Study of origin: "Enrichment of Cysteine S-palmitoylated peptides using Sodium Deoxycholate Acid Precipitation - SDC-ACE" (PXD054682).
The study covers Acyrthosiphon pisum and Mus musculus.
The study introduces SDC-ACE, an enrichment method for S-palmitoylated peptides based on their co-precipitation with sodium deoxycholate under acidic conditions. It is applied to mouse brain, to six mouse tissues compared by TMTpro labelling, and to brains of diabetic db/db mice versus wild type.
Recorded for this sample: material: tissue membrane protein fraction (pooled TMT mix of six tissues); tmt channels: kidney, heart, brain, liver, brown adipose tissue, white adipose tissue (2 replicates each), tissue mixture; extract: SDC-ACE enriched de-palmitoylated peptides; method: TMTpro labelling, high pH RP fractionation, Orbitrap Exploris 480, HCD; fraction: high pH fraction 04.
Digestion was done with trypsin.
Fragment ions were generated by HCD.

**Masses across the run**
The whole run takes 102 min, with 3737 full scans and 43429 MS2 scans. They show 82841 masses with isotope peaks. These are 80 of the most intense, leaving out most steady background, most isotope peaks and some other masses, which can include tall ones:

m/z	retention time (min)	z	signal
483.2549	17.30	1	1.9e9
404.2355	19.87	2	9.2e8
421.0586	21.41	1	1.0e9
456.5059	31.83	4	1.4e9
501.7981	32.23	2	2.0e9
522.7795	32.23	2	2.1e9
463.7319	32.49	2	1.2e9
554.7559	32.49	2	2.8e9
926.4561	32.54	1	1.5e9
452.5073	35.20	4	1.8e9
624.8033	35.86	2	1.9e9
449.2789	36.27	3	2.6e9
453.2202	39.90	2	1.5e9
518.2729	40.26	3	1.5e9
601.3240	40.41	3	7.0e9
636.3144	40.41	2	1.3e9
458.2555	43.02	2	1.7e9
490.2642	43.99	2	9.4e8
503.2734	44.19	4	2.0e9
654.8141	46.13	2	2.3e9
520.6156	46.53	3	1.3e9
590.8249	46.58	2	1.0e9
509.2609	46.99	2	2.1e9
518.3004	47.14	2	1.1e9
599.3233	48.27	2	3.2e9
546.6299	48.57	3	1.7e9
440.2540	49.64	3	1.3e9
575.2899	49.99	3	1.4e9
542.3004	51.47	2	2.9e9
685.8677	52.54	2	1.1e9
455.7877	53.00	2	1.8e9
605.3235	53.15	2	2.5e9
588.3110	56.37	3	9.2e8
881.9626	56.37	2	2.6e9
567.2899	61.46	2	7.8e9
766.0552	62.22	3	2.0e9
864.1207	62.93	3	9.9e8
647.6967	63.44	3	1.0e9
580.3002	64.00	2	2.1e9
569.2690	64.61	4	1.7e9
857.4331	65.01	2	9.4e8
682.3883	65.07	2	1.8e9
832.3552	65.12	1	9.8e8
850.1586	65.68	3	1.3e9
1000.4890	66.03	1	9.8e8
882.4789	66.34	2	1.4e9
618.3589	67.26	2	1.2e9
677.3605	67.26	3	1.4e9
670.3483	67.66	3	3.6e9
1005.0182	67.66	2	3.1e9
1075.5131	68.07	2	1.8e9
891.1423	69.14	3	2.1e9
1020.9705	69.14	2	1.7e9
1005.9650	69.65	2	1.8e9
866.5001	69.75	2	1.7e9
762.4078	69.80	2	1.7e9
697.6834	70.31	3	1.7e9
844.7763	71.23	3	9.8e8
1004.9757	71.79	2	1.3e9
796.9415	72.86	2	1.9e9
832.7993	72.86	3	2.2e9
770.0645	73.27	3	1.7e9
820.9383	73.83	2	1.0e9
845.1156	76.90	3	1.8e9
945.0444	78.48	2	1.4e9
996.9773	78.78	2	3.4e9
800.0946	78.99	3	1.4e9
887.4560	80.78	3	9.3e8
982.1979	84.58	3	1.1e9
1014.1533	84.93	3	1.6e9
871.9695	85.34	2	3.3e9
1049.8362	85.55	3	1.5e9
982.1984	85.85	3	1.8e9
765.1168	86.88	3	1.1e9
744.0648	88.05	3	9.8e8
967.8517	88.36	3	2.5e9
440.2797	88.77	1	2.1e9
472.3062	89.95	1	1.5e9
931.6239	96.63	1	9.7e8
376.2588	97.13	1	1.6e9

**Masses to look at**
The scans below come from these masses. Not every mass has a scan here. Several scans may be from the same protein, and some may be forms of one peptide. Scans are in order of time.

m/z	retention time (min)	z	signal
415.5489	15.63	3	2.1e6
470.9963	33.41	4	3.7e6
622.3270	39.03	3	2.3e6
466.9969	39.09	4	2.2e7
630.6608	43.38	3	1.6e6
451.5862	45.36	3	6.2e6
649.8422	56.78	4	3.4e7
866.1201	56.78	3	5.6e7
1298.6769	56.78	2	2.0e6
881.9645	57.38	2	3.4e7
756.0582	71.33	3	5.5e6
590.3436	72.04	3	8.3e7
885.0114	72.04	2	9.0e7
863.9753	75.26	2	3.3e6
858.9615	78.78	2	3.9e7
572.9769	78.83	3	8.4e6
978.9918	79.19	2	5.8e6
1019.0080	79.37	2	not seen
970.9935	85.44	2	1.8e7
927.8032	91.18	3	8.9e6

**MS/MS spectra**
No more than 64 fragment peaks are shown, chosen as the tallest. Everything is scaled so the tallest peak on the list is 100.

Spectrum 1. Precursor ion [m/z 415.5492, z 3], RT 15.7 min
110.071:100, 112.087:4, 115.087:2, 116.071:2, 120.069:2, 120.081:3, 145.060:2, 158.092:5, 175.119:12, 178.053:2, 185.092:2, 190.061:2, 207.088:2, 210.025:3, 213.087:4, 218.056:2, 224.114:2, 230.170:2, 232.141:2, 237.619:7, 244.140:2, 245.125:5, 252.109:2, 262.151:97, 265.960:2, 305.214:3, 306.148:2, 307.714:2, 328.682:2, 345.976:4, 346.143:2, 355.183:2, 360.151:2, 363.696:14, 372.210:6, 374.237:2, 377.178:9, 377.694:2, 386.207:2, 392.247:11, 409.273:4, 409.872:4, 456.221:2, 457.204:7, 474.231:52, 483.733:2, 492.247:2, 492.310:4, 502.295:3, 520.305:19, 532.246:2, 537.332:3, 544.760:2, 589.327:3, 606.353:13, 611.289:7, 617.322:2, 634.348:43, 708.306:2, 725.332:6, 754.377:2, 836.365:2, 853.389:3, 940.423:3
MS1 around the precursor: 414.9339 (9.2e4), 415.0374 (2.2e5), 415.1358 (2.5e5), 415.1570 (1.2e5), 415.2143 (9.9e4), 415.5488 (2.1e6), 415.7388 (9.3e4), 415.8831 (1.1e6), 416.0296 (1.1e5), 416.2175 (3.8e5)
Annotated peaks:
110.07,imm H
262.15,y2
474.23,y4
634.35,b3
520.31,b2
606.35,a3
175.12,y1
392.25,b1
377.18,y3
611.29,y5
237.62,y4²⁺
457.20,y4-NH3
725.33,y6
158.09,y1-NH3
245.13,y2-NH3
409.87,parent-NH3³⁺
213.09,internal-PD
492.31,a2
112.09,imm R-NH3
502.30,b2-H2O
853.39,y7
305.21,whole tag
492.25,b6²⁺
360.15,y3-NH3
386.21,b4²⁺
306.15,y5²⁺
708.31,y6-NH3
617.32,b3-NH3
185.09,internal-PD-CO
836.37,y7-NH3
224.11,internal-NH-CO
456.22,y4-H2O
754.38,b4-NH3
377.69,b4-NH3²⁺
483.73,b6-NH3²⁺
252.11,internal-NH
244.14,y2-H2O
Top candidate: (+304.21)-SQNHPDSR (prob. 0.99)

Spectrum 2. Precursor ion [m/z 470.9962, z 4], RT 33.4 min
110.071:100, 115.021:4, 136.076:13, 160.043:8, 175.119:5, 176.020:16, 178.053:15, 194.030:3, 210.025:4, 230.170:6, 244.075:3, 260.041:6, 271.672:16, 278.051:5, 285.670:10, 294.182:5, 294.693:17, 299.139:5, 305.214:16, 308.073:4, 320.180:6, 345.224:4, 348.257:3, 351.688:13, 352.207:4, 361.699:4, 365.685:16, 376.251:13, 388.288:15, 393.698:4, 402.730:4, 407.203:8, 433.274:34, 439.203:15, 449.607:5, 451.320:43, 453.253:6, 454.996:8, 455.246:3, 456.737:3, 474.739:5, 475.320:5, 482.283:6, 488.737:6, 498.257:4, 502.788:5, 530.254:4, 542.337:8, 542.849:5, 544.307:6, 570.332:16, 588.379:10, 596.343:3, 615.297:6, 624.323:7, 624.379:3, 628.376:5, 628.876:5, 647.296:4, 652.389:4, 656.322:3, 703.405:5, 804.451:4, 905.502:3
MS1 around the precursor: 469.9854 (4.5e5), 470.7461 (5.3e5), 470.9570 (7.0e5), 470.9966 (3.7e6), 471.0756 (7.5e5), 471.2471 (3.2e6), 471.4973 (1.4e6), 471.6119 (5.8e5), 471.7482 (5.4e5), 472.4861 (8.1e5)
Annotated peaks:
110.07,imm H
451.32,y1
433.27,b2
294.69,y2²⁺
305.21,whole tag
570.33,b3
365.69,b4²⁺
439.20,b5²⁺
376.25,b1
588.38,y2
285.67,b3²⁺
455.00,parent-CH4SO⁴⁺
542.34,a3
624.32,y8-CH4SO²⁺
488.74,b6²⁺
453.25,y5²⁺
703.41,y3
502.79,y6²⁺
308.07,internal-C(+57.02)M(+15.99)
647.30,b9²⁺
804.45,y4
402.73,y4²⁺
530.25,b7-H2O²⁺
352.21,y3²⁺
455.25,parent-CH4SO⁴⁺ isotope
905.50,y5
348.26,a1
656.32,y8²⁺
Top candidate: (+304.21)-AGHC(+57.02)M(+15.99)VTTDHK(+304.21) (prob. 0.99)

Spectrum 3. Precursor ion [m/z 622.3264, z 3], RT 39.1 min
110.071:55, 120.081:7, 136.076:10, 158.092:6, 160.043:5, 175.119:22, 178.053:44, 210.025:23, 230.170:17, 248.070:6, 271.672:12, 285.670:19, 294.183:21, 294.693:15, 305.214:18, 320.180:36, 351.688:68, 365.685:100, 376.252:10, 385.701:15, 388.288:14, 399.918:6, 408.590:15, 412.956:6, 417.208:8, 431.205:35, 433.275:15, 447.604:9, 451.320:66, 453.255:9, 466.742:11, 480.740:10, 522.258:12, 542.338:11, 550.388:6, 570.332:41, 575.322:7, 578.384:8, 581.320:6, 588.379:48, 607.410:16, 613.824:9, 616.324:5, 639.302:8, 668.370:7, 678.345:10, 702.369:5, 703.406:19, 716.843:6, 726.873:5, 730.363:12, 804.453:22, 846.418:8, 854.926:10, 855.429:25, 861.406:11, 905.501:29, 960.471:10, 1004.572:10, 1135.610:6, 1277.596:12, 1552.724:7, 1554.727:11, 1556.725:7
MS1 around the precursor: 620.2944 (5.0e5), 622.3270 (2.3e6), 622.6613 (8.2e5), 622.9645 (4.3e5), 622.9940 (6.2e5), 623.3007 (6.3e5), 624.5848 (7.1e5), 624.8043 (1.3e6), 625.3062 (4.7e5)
Against scan 2, this peptide measures about 16.00 Da lighter. Shared peaks include that scan's b4²⁺, y1, y2, y2²⁺, y3, y4, y5 and y5²⁺. Shifted by that mass, divided by the ion's charge: scan 2's b5²⁺ to 431.21, b6²⁺ to 480.74, b9²⁺ to 639.30.
Annotated peaks:
365.69,b4²⁺
451.32,y1
110.07,imm H
588.38,y2
570.33,b3
431.21,b5²⁺
905.50,y5
804.45,y4
703.41,y3
285.67,b3²⁺
305.21,whole tag
433.28,b2
294.69,y2²⁺
522.26,b7-H2O²⁺
1277.60,b9
730.36,b4
861.41,b5
542.34,a3
376.25,b1
1004.57,y6
480.74,b6²⁺
960.47,b6
453.26,y5²⁺
639.30,b9²⁺
1135.61,y7
616.32,parent-H2O³⁺
702.37,a4
Top candidate: (+304.21)-AGHC(+57.02)MVTTDHK(+304.21) (prob. 0.99)

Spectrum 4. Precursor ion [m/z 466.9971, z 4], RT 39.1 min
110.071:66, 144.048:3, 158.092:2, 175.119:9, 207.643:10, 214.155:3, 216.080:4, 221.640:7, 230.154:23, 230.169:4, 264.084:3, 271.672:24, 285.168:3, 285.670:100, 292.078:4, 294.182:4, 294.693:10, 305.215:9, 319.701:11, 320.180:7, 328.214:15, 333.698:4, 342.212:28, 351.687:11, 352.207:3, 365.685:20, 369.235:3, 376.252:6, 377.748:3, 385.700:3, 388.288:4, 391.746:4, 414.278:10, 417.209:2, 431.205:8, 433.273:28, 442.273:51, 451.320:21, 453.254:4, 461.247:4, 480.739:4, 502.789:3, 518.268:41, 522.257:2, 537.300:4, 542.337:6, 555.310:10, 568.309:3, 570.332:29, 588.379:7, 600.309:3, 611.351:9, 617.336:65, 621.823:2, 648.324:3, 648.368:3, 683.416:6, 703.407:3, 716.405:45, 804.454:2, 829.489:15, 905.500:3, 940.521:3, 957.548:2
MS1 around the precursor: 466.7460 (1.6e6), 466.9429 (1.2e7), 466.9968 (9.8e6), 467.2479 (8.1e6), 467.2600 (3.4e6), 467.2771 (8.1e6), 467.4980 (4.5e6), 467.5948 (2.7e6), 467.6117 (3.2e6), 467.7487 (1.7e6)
Same neutral mass as scan 3, at another charge and at about the same time. Recurring here: scan 3's b6²⁺, y1, y2, y2²⁺, y3, y4, y5 and y5²⁺.
Annotated peaks:
285.67,b3²⁺
110.07,imm H
570.33,b3
433.27,b2
451.32,y1
365.69,b4²⁺
294.69,y2²⁺
305.22,whole tag
431.21,b5²⁺
588.38,y2
542.34,a3
376.25,b1
453.25,y5²⁺
292.08,internal-C(+57.02)M
480.74,b6²⁺
568.31,y7²⁺
502.79,y6²⁺
648.32,y8²⁺
264.08,internal-C(+57.02)M-CO
905.50,y5
703.41,y3
352.21,y3²⁺
804.45,y4
522.26,b7-H2O²⁺
Top candidate: (+304.21)-AGHC(+57.02)MVTTDHK(+304.21) (prob. 0.99)
Looks chimeric with: (+304.21)-HQLVVGSQAR, 3+, precursor 466.94. Ions: y1 175.12, y4 461.25, y5 518.27, y6 617.34, b3 683.42, y7 716.41, y8 829.49, y9 957.55

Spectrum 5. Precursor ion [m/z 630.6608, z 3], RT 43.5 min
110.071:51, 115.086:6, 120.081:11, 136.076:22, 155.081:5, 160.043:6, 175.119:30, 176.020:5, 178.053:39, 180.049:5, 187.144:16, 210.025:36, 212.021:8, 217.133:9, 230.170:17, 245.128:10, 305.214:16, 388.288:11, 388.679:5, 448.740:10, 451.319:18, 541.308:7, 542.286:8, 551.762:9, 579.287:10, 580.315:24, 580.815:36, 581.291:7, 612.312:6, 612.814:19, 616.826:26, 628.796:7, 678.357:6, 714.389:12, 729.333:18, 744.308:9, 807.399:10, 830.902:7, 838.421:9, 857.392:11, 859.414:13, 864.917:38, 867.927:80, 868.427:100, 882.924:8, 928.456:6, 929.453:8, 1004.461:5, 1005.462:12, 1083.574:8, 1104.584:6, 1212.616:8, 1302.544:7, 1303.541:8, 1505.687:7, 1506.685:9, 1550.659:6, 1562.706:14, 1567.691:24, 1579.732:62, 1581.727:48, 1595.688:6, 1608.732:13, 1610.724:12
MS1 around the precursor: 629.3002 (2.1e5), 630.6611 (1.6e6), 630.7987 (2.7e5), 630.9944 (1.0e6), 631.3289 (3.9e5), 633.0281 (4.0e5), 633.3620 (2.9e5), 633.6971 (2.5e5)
Annotated peaks:
451.32,y1
305.21,whole tag
579.29,b2
807.40,b4
542.29,y6²⁺
1083.57,y6
1212.62,y7
678.36,b3
Top candidate: (+304.21)-C(+57.02)NVEGQC(+57.02)MRK(+304.21) (prob. 0.90)

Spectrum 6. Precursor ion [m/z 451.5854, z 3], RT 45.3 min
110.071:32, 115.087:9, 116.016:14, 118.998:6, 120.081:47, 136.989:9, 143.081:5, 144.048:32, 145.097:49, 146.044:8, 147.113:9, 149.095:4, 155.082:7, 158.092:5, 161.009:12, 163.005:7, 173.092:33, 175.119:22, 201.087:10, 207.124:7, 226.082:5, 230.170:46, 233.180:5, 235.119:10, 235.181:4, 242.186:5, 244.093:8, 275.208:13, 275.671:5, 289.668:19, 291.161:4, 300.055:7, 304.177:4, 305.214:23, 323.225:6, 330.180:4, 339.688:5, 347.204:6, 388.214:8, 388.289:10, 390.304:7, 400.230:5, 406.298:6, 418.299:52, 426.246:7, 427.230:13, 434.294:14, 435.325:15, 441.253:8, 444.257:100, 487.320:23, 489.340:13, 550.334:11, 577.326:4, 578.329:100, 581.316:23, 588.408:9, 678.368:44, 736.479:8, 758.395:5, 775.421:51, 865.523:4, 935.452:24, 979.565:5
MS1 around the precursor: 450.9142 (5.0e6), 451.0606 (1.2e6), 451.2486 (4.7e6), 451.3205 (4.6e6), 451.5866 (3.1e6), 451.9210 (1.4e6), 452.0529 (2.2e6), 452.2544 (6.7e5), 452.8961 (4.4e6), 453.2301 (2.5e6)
Annotated peaks:
578.33,b2
444.26,y4
418.30,b1
775.42,y7
145.10,internal-TA-CO
678.37,y6
173.09,internal-TA
110.07,imm H
935.45,y8
581.32,y5
305.21,whole tag
175.12,y1
427.23,y4-NH3
550.33,a2
235.12,internal-PH
388.21,y7²⁺
390.30,a1
207.12,internal-PH-CO
155.08,internal-TA-H2O
426.25,y4-H2O
347.20,y3
758.40,y7-NH3
339.69,y6²⁺
158.09,y1-NH3
291.16,y5²⁺
330.18,y3-NH3
Top candidate: (+304.21)-LC(+57.02)PPHPTAR (prob. 0.99)

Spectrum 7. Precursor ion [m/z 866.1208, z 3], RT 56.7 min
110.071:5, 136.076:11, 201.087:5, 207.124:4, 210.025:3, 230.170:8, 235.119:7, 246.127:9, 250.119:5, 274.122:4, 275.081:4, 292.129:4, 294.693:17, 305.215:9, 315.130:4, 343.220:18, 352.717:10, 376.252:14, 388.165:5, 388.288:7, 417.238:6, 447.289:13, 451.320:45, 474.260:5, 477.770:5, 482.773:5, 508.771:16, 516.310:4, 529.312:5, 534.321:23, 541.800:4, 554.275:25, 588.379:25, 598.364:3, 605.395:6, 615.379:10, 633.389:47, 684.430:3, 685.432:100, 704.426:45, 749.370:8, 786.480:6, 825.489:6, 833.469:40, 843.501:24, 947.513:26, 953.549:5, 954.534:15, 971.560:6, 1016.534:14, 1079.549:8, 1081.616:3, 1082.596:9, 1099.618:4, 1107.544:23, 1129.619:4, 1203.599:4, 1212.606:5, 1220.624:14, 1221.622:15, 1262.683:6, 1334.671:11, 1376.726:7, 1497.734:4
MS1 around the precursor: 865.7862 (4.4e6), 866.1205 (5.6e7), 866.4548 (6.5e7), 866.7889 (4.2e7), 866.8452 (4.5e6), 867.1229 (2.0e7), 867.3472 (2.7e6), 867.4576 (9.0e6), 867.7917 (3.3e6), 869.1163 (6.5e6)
Annotated peaks:
685.43,y3
633.39,b4
451.32,y1
704.43,b5
833.47,b6
947.51,b7
588.38,y2
843.50,y5
1107.54,b8
534.32,b3
343.22,y3²⁺
294.69,y2²⁺
1221.62,b9 isotope
954.53,y6-NH3
376.25,b1
1220.62,b9
447.29,b2
136.08,imm Y
1334.67,b10
615.38,b4-H2O
1082.60,y7-NH3
246.13,internal-C(+57.02)I-CO
305.22,whole tag
1079.55,a8
1376.73,y9
235.12,internal-PH
605.40,a4
971.56,y6
786.48,y4
1262.68,y8
825.49,y5-H2O
388.17,internal-NC(+57.02)I
110.07,imm H
477.77,y6-NH3²⁺
201.09,internal-AE
953.55,y6-H2O
1099.62,y7
275.08,internal-NC(+57.02)
1497.73,b11
516.31,b3-H2O
274.12,internal-C(+57.02)I
315.13,internal-AEN
207.12,internal-PH-CO
1203.60,b9-NH3
292.13,internal-YQ
541.80,y7-NH3²⁺
1081.62,y7-H2O
Top candidate: (+304.21)-AASVAENC(+57.02)INYQQGTPHK(+304.21) (prob. 0.99)

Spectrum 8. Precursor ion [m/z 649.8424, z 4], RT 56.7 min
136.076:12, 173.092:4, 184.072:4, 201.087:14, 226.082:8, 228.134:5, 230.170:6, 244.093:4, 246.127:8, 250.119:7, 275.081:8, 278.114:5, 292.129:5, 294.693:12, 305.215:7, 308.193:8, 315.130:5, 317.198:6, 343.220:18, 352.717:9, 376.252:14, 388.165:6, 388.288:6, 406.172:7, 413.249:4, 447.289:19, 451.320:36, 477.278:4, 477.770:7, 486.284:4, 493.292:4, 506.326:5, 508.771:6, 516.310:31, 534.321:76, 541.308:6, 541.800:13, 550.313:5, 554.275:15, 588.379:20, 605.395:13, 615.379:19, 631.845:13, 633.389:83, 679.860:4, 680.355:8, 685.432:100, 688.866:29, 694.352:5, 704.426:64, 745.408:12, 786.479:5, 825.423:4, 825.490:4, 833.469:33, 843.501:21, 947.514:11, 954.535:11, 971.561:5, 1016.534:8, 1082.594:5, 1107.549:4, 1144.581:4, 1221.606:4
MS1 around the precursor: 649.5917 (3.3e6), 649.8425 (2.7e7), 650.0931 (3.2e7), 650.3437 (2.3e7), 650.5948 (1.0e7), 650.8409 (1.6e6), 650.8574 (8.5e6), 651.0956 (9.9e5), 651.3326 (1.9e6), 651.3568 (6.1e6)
Same neutral mass as scan 7, in a different charge state and at about the same time. Shared peaks include that scan's y1, y2, y2²⁺, y3, y3²⁺, y4, y5 and y6.
Annotated peaks:
685.43,y3
633.39,b4
534.32,b3
704.43,b5
451.32,y1
833.47,b6
516.31,b3-H2O
688.87,y9²⁺
843.50,y5
588.38,y2
447.29,b2
615.38,b4-H2O
343.22,y3²⁺
201.09,internal-AE
376.25,b1
631.85,y8²⁺
605.40,a4
541.80,y7-NH3²⁺
745.41,y10²⁺
136.08,imm Y
294.69,y2²⁺
954.54,y6-NH3
947.51,b7
275.08,internal-NC(+57.02)
680.36,y9-NH3²⁺
226.08,internal-EN-H2O
477.77,y6-NH3²⁺
250.12,internal-NY-CO
406.17,internal-NYQ
305.22,whole tag
388.17,internal-NC(+57.02)I
541.31,y7-H2O²⁺
786.48,y4
292.13,internal-YQ
971.56,y6
278.11,internal-NY
550.31,y7²⁺
228.13,internal-IN
1082.59,y7-NH3
315.13,internal-AEN
506.33,a3
679.86,y9-H2O²⁺
825.49,y5-H2O
173.09,internal-AE-CO
1107.55,b8
244.09,internal-EN
413.25,y5-H2O²⁺
825.42,y11²⁺
477.28,y6-H2O²⁺
486.28,y6²⁺
Top candidate: (+304.21)-AASVAENC(+57.02)INYQQGTPHK(+304.21) (prob. 0.99)

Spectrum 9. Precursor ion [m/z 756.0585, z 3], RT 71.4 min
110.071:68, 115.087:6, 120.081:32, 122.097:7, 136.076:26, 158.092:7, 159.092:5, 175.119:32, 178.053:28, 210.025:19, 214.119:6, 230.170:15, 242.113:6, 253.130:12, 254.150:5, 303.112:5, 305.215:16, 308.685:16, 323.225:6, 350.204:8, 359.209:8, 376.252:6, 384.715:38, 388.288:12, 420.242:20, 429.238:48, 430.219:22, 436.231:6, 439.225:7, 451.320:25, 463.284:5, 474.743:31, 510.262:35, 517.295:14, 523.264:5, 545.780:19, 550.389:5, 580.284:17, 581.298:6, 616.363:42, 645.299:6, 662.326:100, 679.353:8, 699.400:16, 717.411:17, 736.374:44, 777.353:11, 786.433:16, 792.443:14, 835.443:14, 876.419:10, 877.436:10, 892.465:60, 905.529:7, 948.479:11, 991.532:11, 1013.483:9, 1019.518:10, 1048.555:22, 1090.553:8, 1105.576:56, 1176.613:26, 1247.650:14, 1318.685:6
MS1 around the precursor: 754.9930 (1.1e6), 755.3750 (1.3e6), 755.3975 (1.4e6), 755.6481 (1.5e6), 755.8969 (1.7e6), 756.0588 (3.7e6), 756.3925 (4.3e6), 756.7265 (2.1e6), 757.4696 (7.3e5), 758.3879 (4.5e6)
Annotated peaks:
662.33,y7-NH3
892.47,y10
1105.58,y13
736.37,y8
616.36,b3
120.08,imm F
175.12,y1
1176.61,y14
1048.56,y12
420.24,b1
580.28,y6
717.41,b4
305.22,whole tag
699.40,b4-H2O
835.44,y9
517.30,b2
1247.65,y15
253.13,y5-H2O²⁺
948.48,b6
991.53,y11
1019.52,b7
877.44,b5
679.35,y7
1090.55,b8
158.09,y1-NH3
1318.69,y16
214.12,internal-AAA
523.26,y5
303.11,internal-C(+57.02)AA
Top candidate: (+304.21)-DPVTC(+57.02)AAAAGGVGVGVGGSGFR (prob. 0.99)

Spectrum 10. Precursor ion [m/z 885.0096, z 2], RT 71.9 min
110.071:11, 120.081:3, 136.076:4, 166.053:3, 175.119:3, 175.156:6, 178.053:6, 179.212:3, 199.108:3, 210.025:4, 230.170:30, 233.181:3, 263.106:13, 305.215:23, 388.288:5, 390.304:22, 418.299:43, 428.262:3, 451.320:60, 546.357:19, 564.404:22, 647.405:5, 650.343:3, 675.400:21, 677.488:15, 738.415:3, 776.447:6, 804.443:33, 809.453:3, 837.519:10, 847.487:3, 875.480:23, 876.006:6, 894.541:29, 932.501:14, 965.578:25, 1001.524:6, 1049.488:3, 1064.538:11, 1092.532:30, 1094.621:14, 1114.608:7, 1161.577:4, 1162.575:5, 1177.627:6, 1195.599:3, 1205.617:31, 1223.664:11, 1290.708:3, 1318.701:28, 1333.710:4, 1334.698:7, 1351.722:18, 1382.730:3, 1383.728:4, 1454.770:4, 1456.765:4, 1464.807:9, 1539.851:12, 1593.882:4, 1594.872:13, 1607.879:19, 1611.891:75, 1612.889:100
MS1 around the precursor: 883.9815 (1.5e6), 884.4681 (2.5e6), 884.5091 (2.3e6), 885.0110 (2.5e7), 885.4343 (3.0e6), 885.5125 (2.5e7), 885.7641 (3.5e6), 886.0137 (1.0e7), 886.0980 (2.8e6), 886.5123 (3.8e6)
Annotated peaks:
451.32,y1
418.30,b1
804.44,b4
1205.62,b8
1092.53,b7
894.54,y5
1318.70,b9
965.58,y6
875.48,b5
305.22,whole tag
390.30,a1
564.40,y2
675.40,b3
546.36,b2
1351.72,y9
677.49,y3
932.50,b6
1094.62,y7
1064.54,a7
1223.66,y8
837.52,y4
1334.70,y9-NH3
776.45,a4
1177.63,a8
876.01,parent-H2O²⁺
647.41,a3
1333.71,y9-H2O
847.49,a5
1290.71,a9
Top candidate: (+304.21)-IQEEAGC(+57.02)LIK(+304.21) (prob. 0.99)

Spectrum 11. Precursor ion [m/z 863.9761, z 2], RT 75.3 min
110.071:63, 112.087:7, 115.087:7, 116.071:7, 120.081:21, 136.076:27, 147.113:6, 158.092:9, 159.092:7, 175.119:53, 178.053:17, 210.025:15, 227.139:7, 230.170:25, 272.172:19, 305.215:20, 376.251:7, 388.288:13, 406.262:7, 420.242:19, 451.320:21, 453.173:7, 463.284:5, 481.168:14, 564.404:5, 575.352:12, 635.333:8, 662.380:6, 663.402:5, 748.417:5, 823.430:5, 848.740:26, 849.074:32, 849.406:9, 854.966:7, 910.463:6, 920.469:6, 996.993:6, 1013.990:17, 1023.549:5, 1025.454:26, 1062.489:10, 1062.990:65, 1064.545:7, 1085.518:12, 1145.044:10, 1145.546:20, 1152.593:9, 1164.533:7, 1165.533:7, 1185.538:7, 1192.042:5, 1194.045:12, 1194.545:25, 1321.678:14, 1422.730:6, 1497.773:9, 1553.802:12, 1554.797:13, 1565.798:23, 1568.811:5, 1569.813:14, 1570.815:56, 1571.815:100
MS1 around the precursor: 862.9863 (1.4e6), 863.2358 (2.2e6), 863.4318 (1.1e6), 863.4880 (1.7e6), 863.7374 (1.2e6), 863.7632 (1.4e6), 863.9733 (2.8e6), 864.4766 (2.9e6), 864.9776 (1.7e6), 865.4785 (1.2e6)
Annotated peaks:
175.12,y1
305.22,whole tag
1321.68,y12
575.35,y5
1152.59,b8
158.09,y1-NH3
112.09,imm R-NH3
406.26,b1
1064.55,y9
854.97,parent-H2O²⁺
910.46,b6
663.40,b4
463.28,b2
823.43,b5
1023.55,b7
Top candidate: (+304.21)-TGSLC(+57.02)SLEVSITR (prob. 0.90)

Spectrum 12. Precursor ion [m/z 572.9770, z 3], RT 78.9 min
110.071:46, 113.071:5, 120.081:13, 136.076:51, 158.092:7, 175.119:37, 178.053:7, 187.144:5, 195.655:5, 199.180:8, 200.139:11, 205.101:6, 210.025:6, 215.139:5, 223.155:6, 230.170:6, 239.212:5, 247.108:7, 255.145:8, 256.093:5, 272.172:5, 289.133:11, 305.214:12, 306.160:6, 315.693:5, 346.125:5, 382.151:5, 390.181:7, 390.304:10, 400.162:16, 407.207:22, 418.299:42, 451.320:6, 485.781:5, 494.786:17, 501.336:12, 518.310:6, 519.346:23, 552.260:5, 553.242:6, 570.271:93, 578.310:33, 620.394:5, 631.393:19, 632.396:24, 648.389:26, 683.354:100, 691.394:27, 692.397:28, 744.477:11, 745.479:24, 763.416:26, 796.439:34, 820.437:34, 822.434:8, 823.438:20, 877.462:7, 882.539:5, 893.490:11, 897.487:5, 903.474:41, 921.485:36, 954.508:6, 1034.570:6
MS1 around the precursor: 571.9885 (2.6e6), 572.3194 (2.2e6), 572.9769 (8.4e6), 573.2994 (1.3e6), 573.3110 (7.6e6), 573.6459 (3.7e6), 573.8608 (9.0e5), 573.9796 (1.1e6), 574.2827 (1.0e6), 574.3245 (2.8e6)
Annotated peaks:
683.35,y5
570.27,y4
136.08,imm Y
418.30,b1
903.47,b6-H2O
175.12,y1
921.49,b6
820.44,b5
796.44,y6
763.42,b4
648.39,b3
519.35,b2
407.21,y3
501.34,b2-H2O
305.21,whole tag
289.13,y2-NH3
893.49,a6
390.30,a1
390.18,y3-NH3
158.09,y1-NH3
1034.57,b7
306.16,y2
954.51,y8
553.24,y4-NH3
552.26,y4-H2O
346.13,internal-TED
215.14,internal-TL
187.14,internal-TL-CO
620.39,a3
897.49,y7
Top candidate: (+304.21)-ITEDGTLLYTMR (prob. 0.99)

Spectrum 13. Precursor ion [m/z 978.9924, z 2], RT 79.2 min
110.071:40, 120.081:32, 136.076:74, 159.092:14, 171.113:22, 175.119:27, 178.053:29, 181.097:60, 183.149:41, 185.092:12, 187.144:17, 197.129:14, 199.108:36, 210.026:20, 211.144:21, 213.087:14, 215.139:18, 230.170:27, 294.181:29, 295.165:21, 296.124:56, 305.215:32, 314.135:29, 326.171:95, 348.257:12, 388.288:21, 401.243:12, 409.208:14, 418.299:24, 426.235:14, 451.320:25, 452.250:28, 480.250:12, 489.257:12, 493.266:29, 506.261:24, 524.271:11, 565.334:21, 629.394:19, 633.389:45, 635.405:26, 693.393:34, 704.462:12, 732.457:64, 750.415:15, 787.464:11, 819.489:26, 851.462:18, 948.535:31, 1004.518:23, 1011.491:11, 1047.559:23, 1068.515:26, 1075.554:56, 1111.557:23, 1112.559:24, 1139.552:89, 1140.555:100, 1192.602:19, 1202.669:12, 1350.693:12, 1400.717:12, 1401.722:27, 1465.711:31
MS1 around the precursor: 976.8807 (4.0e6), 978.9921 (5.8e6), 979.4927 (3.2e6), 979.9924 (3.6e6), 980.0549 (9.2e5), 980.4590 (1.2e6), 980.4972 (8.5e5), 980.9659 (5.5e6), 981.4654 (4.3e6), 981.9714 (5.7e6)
Annotated peaks:
1140.56,b8 isotope
326.17,internal-PID
1139.55,b8
136.08,imm Y
1075.55,b8-CH4SO
296.12,internal-DPT-H2O
693.39,b3
305.22,whole tag
314.14,internal-DPT
493.27,y4
452.25,b1
1068.52,b7
1112.56,a8 isotope
1004.52,b7-CH4SO
1111.56,a8
565.33,b2
295.17,y2
629.39,b3-CH4SO
851.46,b5
750.42,b4
1400.72,b11-CH4SO
524.27,internal-PIDPT
1011.49,b6
787.46,b5-CH4SO
Top candidate: (+304.21)-M(+15.99)LQGTC(+57.02)GAPIDPTIY (prob. 0.99)

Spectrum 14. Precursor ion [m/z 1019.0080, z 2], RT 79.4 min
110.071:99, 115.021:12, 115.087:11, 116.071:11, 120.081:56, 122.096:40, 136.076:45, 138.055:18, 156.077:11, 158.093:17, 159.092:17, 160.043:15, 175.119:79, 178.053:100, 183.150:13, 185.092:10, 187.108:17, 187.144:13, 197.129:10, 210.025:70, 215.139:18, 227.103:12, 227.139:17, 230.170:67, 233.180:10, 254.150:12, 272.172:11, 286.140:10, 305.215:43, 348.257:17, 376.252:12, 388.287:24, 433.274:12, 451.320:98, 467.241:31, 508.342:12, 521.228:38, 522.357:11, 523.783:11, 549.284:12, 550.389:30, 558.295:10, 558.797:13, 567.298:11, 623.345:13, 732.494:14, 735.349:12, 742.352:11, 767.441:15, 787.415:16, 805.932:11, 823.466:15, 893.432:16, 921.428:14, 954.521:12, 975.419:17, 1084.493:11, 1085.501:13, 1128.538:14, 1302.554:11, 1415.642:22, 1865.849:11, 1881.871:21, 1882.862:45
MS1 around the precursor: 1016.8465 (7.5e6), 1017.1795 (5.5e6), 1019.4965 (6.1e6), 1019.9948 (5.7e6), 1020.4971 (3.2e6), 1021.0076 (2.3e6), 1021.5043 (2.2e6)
Annotated peaks:
451.32,y1
136.08,imm Y
305.22,whole tag
550.39,y2
159.09,imm W
893.43,a5
767.44,y4
921.43,b5
1085.50,b6 isotope
558.80,y6²⁺
549.28,b2
735.35,b4
1084.49,b6
Top candidate: (+304.21)-EDEGWYWC(+57.02)GVK(+304.21) (prob. 0.99)

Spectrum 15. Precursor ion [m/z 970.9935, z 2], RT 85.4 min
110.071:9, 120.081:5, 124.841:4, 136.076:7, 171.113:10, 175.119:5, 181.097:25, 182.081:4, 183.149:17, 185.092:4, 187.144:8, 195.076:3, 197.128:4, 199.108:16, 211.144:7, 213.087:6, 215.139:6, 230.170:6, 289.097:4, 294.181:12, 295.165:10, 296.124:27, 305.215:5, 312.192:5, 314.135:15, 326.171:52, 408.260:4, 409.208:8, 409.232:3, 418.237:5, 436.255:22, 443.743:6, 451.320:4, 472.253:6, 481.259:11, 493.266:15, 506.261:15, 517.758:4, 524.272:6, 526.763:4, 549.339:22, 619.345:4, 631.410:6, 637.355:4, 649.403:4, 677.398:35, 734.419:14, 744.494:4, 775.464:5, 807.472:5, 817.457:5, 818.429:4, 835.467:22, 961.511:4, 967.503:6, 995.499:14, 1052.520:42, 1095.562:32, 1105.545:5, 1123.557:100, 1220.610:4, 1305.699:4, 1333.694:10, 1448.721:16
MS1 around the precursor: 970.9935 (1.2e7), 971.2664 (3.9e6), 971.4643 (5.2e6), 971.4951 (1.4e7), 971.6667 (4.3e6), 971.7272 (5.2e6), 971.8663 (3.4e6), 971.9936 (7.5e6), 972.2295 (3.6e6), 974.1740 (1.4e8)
Compared with scan 13, the neutral mass is about 16.00 Da lighter. Shared peaks include that scan's y2 and y4. Shifted by that mass: that scan's b1 to 436.26, b2 to 549.34, b3 to 677.40, b4 to 734.42, b5 to 835.47.
Annotated peaks:
1123.56,b8
326.17,internal-PID
1052.52,b7
677.40,b3
1095.56,a8
296.12,internal-DPT-H2O
181.10,internal-PT-H2O
436.26,b1
549.34,b2
835.47,b5
183.15,internal-PI-CO
199.11,internal-PT
1448.72,b11
493.27,y4
314.14,internal-DPT
734.42,b4
995.50,b6
294.18,internal-PTI-H2O
1333.69,b10
171.11,internal-PT-CO
295.17,y2
187.14,internal-TI-CO
211.14,internal-PI
136.08,imm Y
524.27,internal-PIDPT
967.50,a6
215.14,internal-TI
213.09,internal-DP
305.22,whole tag
312.19,internal-PTI
807.47,a5
817.46,b5-H2O
1105.55,b8-H2O
408.26,a1
1305.70,a10
818.43,y7
197.13,internal-TI-H2O
649.40,a3
182.08,y1
637.36,internal-PIDPTI
1220.61,b9
289.10,internal-C(+57.02)GA
185.09,internal-DP-CO
Top candidate: (+304.21)-MLQGTC(+57.02)GAPIDPTIY (prob. 0.99)

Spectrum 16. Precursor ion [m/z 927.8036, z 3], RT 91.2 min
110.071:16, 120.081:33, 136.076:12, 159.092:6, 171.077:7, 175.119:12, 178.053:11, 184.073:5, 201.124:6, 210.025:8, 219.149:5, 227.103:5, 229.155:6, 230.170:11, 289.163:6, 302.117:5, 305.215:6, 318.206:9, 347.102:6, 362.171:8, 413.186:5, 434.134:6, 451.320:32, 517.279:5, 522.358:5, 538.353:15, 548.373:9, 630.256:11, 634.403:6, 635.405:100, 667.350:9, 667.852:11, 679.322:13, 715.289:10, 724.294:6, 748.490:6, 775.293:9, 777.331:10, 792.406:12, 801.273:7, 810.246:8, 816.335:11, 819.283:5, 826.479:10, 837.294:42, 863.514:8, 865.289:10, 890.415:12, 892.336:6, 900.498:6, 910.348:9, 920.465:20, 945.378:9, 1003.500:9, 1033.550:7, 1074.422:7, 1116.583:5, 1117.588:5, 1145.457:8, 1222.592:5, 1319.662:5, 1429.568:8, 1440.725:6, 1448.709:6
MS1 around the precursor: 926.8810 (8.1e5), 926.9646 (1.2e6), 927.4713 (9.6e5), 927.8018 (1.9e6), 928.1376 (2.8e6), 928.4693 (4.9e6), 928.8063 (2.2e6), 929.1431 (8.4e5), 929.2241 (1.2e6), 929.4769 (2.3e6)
Annotated peaks:
920.47,b6
679.32,b4
792.41,b5
890.42,y7
175.12,y1
777.33,y6
1003.50,y8
1033.55,b7
305.22,whole tag
289.16,y2
1117.59,y9 isotope
1116.58,y9
Top candidate: (+304.21)-N(+0.98)GDSLQLSNVEAMLILC(+57.02)QAENR at M+1 (prob. 0.65)

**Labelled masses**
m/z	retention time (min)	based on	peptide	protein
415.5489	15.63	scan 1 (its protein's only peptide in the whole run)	(+304.21)-SQNHPDSR	Msh6 (rests on one peptide)
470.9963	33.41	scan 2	(+304.21)-AGHC(+57.02)M(+15.99)VTTDHK(+304.21)	Trappc10
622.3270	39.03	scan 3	(+304.21)-AGHC(+57.02)MVTTDHK(+304.21)	Trappc10
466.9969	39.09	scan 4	(+304.21)-AGHC(+57.02)MVTTDHK(+304.21)	Trappc10
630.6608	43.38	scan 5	(+304.21)-C(+57.02)NVEGQC(+57.02)MRK(+304.21)	Cdh16
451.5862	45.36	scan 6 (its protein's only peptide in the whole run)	(+304.21)-LC(+57.02)PPHPTAR	Atat1 (rests on one peptide)
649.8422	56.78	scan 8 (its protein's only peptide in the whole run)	(+304.21)-AASVAENC(+57.02)INYQQGTPHK(+304.21)	Lxn (rests on one peptide)
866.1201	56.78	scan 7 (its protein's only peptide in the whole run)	(+304.21)-AASVAENC(+57.02)INYQQGTPHK(+304.21)	Lxn (rests on one peptide)
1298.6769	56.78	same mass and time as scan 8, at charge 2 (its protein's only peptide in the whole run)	(+304.21)-AASVAENC(+57.02)INYQQGTPHK(+304.21)	Lxn (rests on one peptide)
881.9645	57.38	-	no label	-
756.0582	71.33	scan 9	(+304.21)-DPVTC(+57.02)AAAAGGVGVGVGGSGFR	Kcnk3
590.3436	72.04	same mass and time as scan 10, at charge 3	(+304.21)-IQEEAGC(+57.02)LIK(+304.21)	Cyp2a12
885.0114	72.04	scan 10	(+304.21)-IQEEAGC(+57.02)LIK(+304.21)	Cyp2a12
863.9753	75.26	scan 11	(+304.21)-TGSLC(+57.02)SLEVSITR	Trappc10
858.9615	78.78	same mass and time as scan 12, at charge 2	(+304.21)-ITEDGTLLYTMR	Gabra1
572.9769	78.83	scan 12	(+304.21)-ITEDGTLLYTMR	Gabra1
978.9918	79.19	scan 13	(+304.21)-M(+15.99)LQGTC(+57.02)GAPIDPTIY	Cyp2a12
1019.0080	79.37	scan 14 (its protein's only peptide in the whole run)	(+304.21)-EDEGWYWC(+57.02)GVK(+304.21)	Pigr (rests on one peptide)
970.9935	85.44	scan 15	(+304.21)-MLQGTC(+57.02)GAPIDPTIY	Cyp2a12
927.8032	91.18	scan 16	(+304.21)-N(+0.98)GDSLQLSNVEAMLILC(+57.02)QAENR at M+1 (uncertain)	Trappc10, if the peptide is right

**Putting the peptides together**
- Scans 2, 3, 4 and 11: 2 peptides of Trafficking protein particle complex subunit 10 (Trappc10, Q3TLI0). These scans cover residues 912-922 and 1075-1087 of its 1258 residues. Scan 16 may belong here too.
- Scans 10, 13 and 15: 2 peptides of Cytochrome P450 2A12 (Cyp2a12, P56593). These scans cover residues 148-172 of its 492 residues.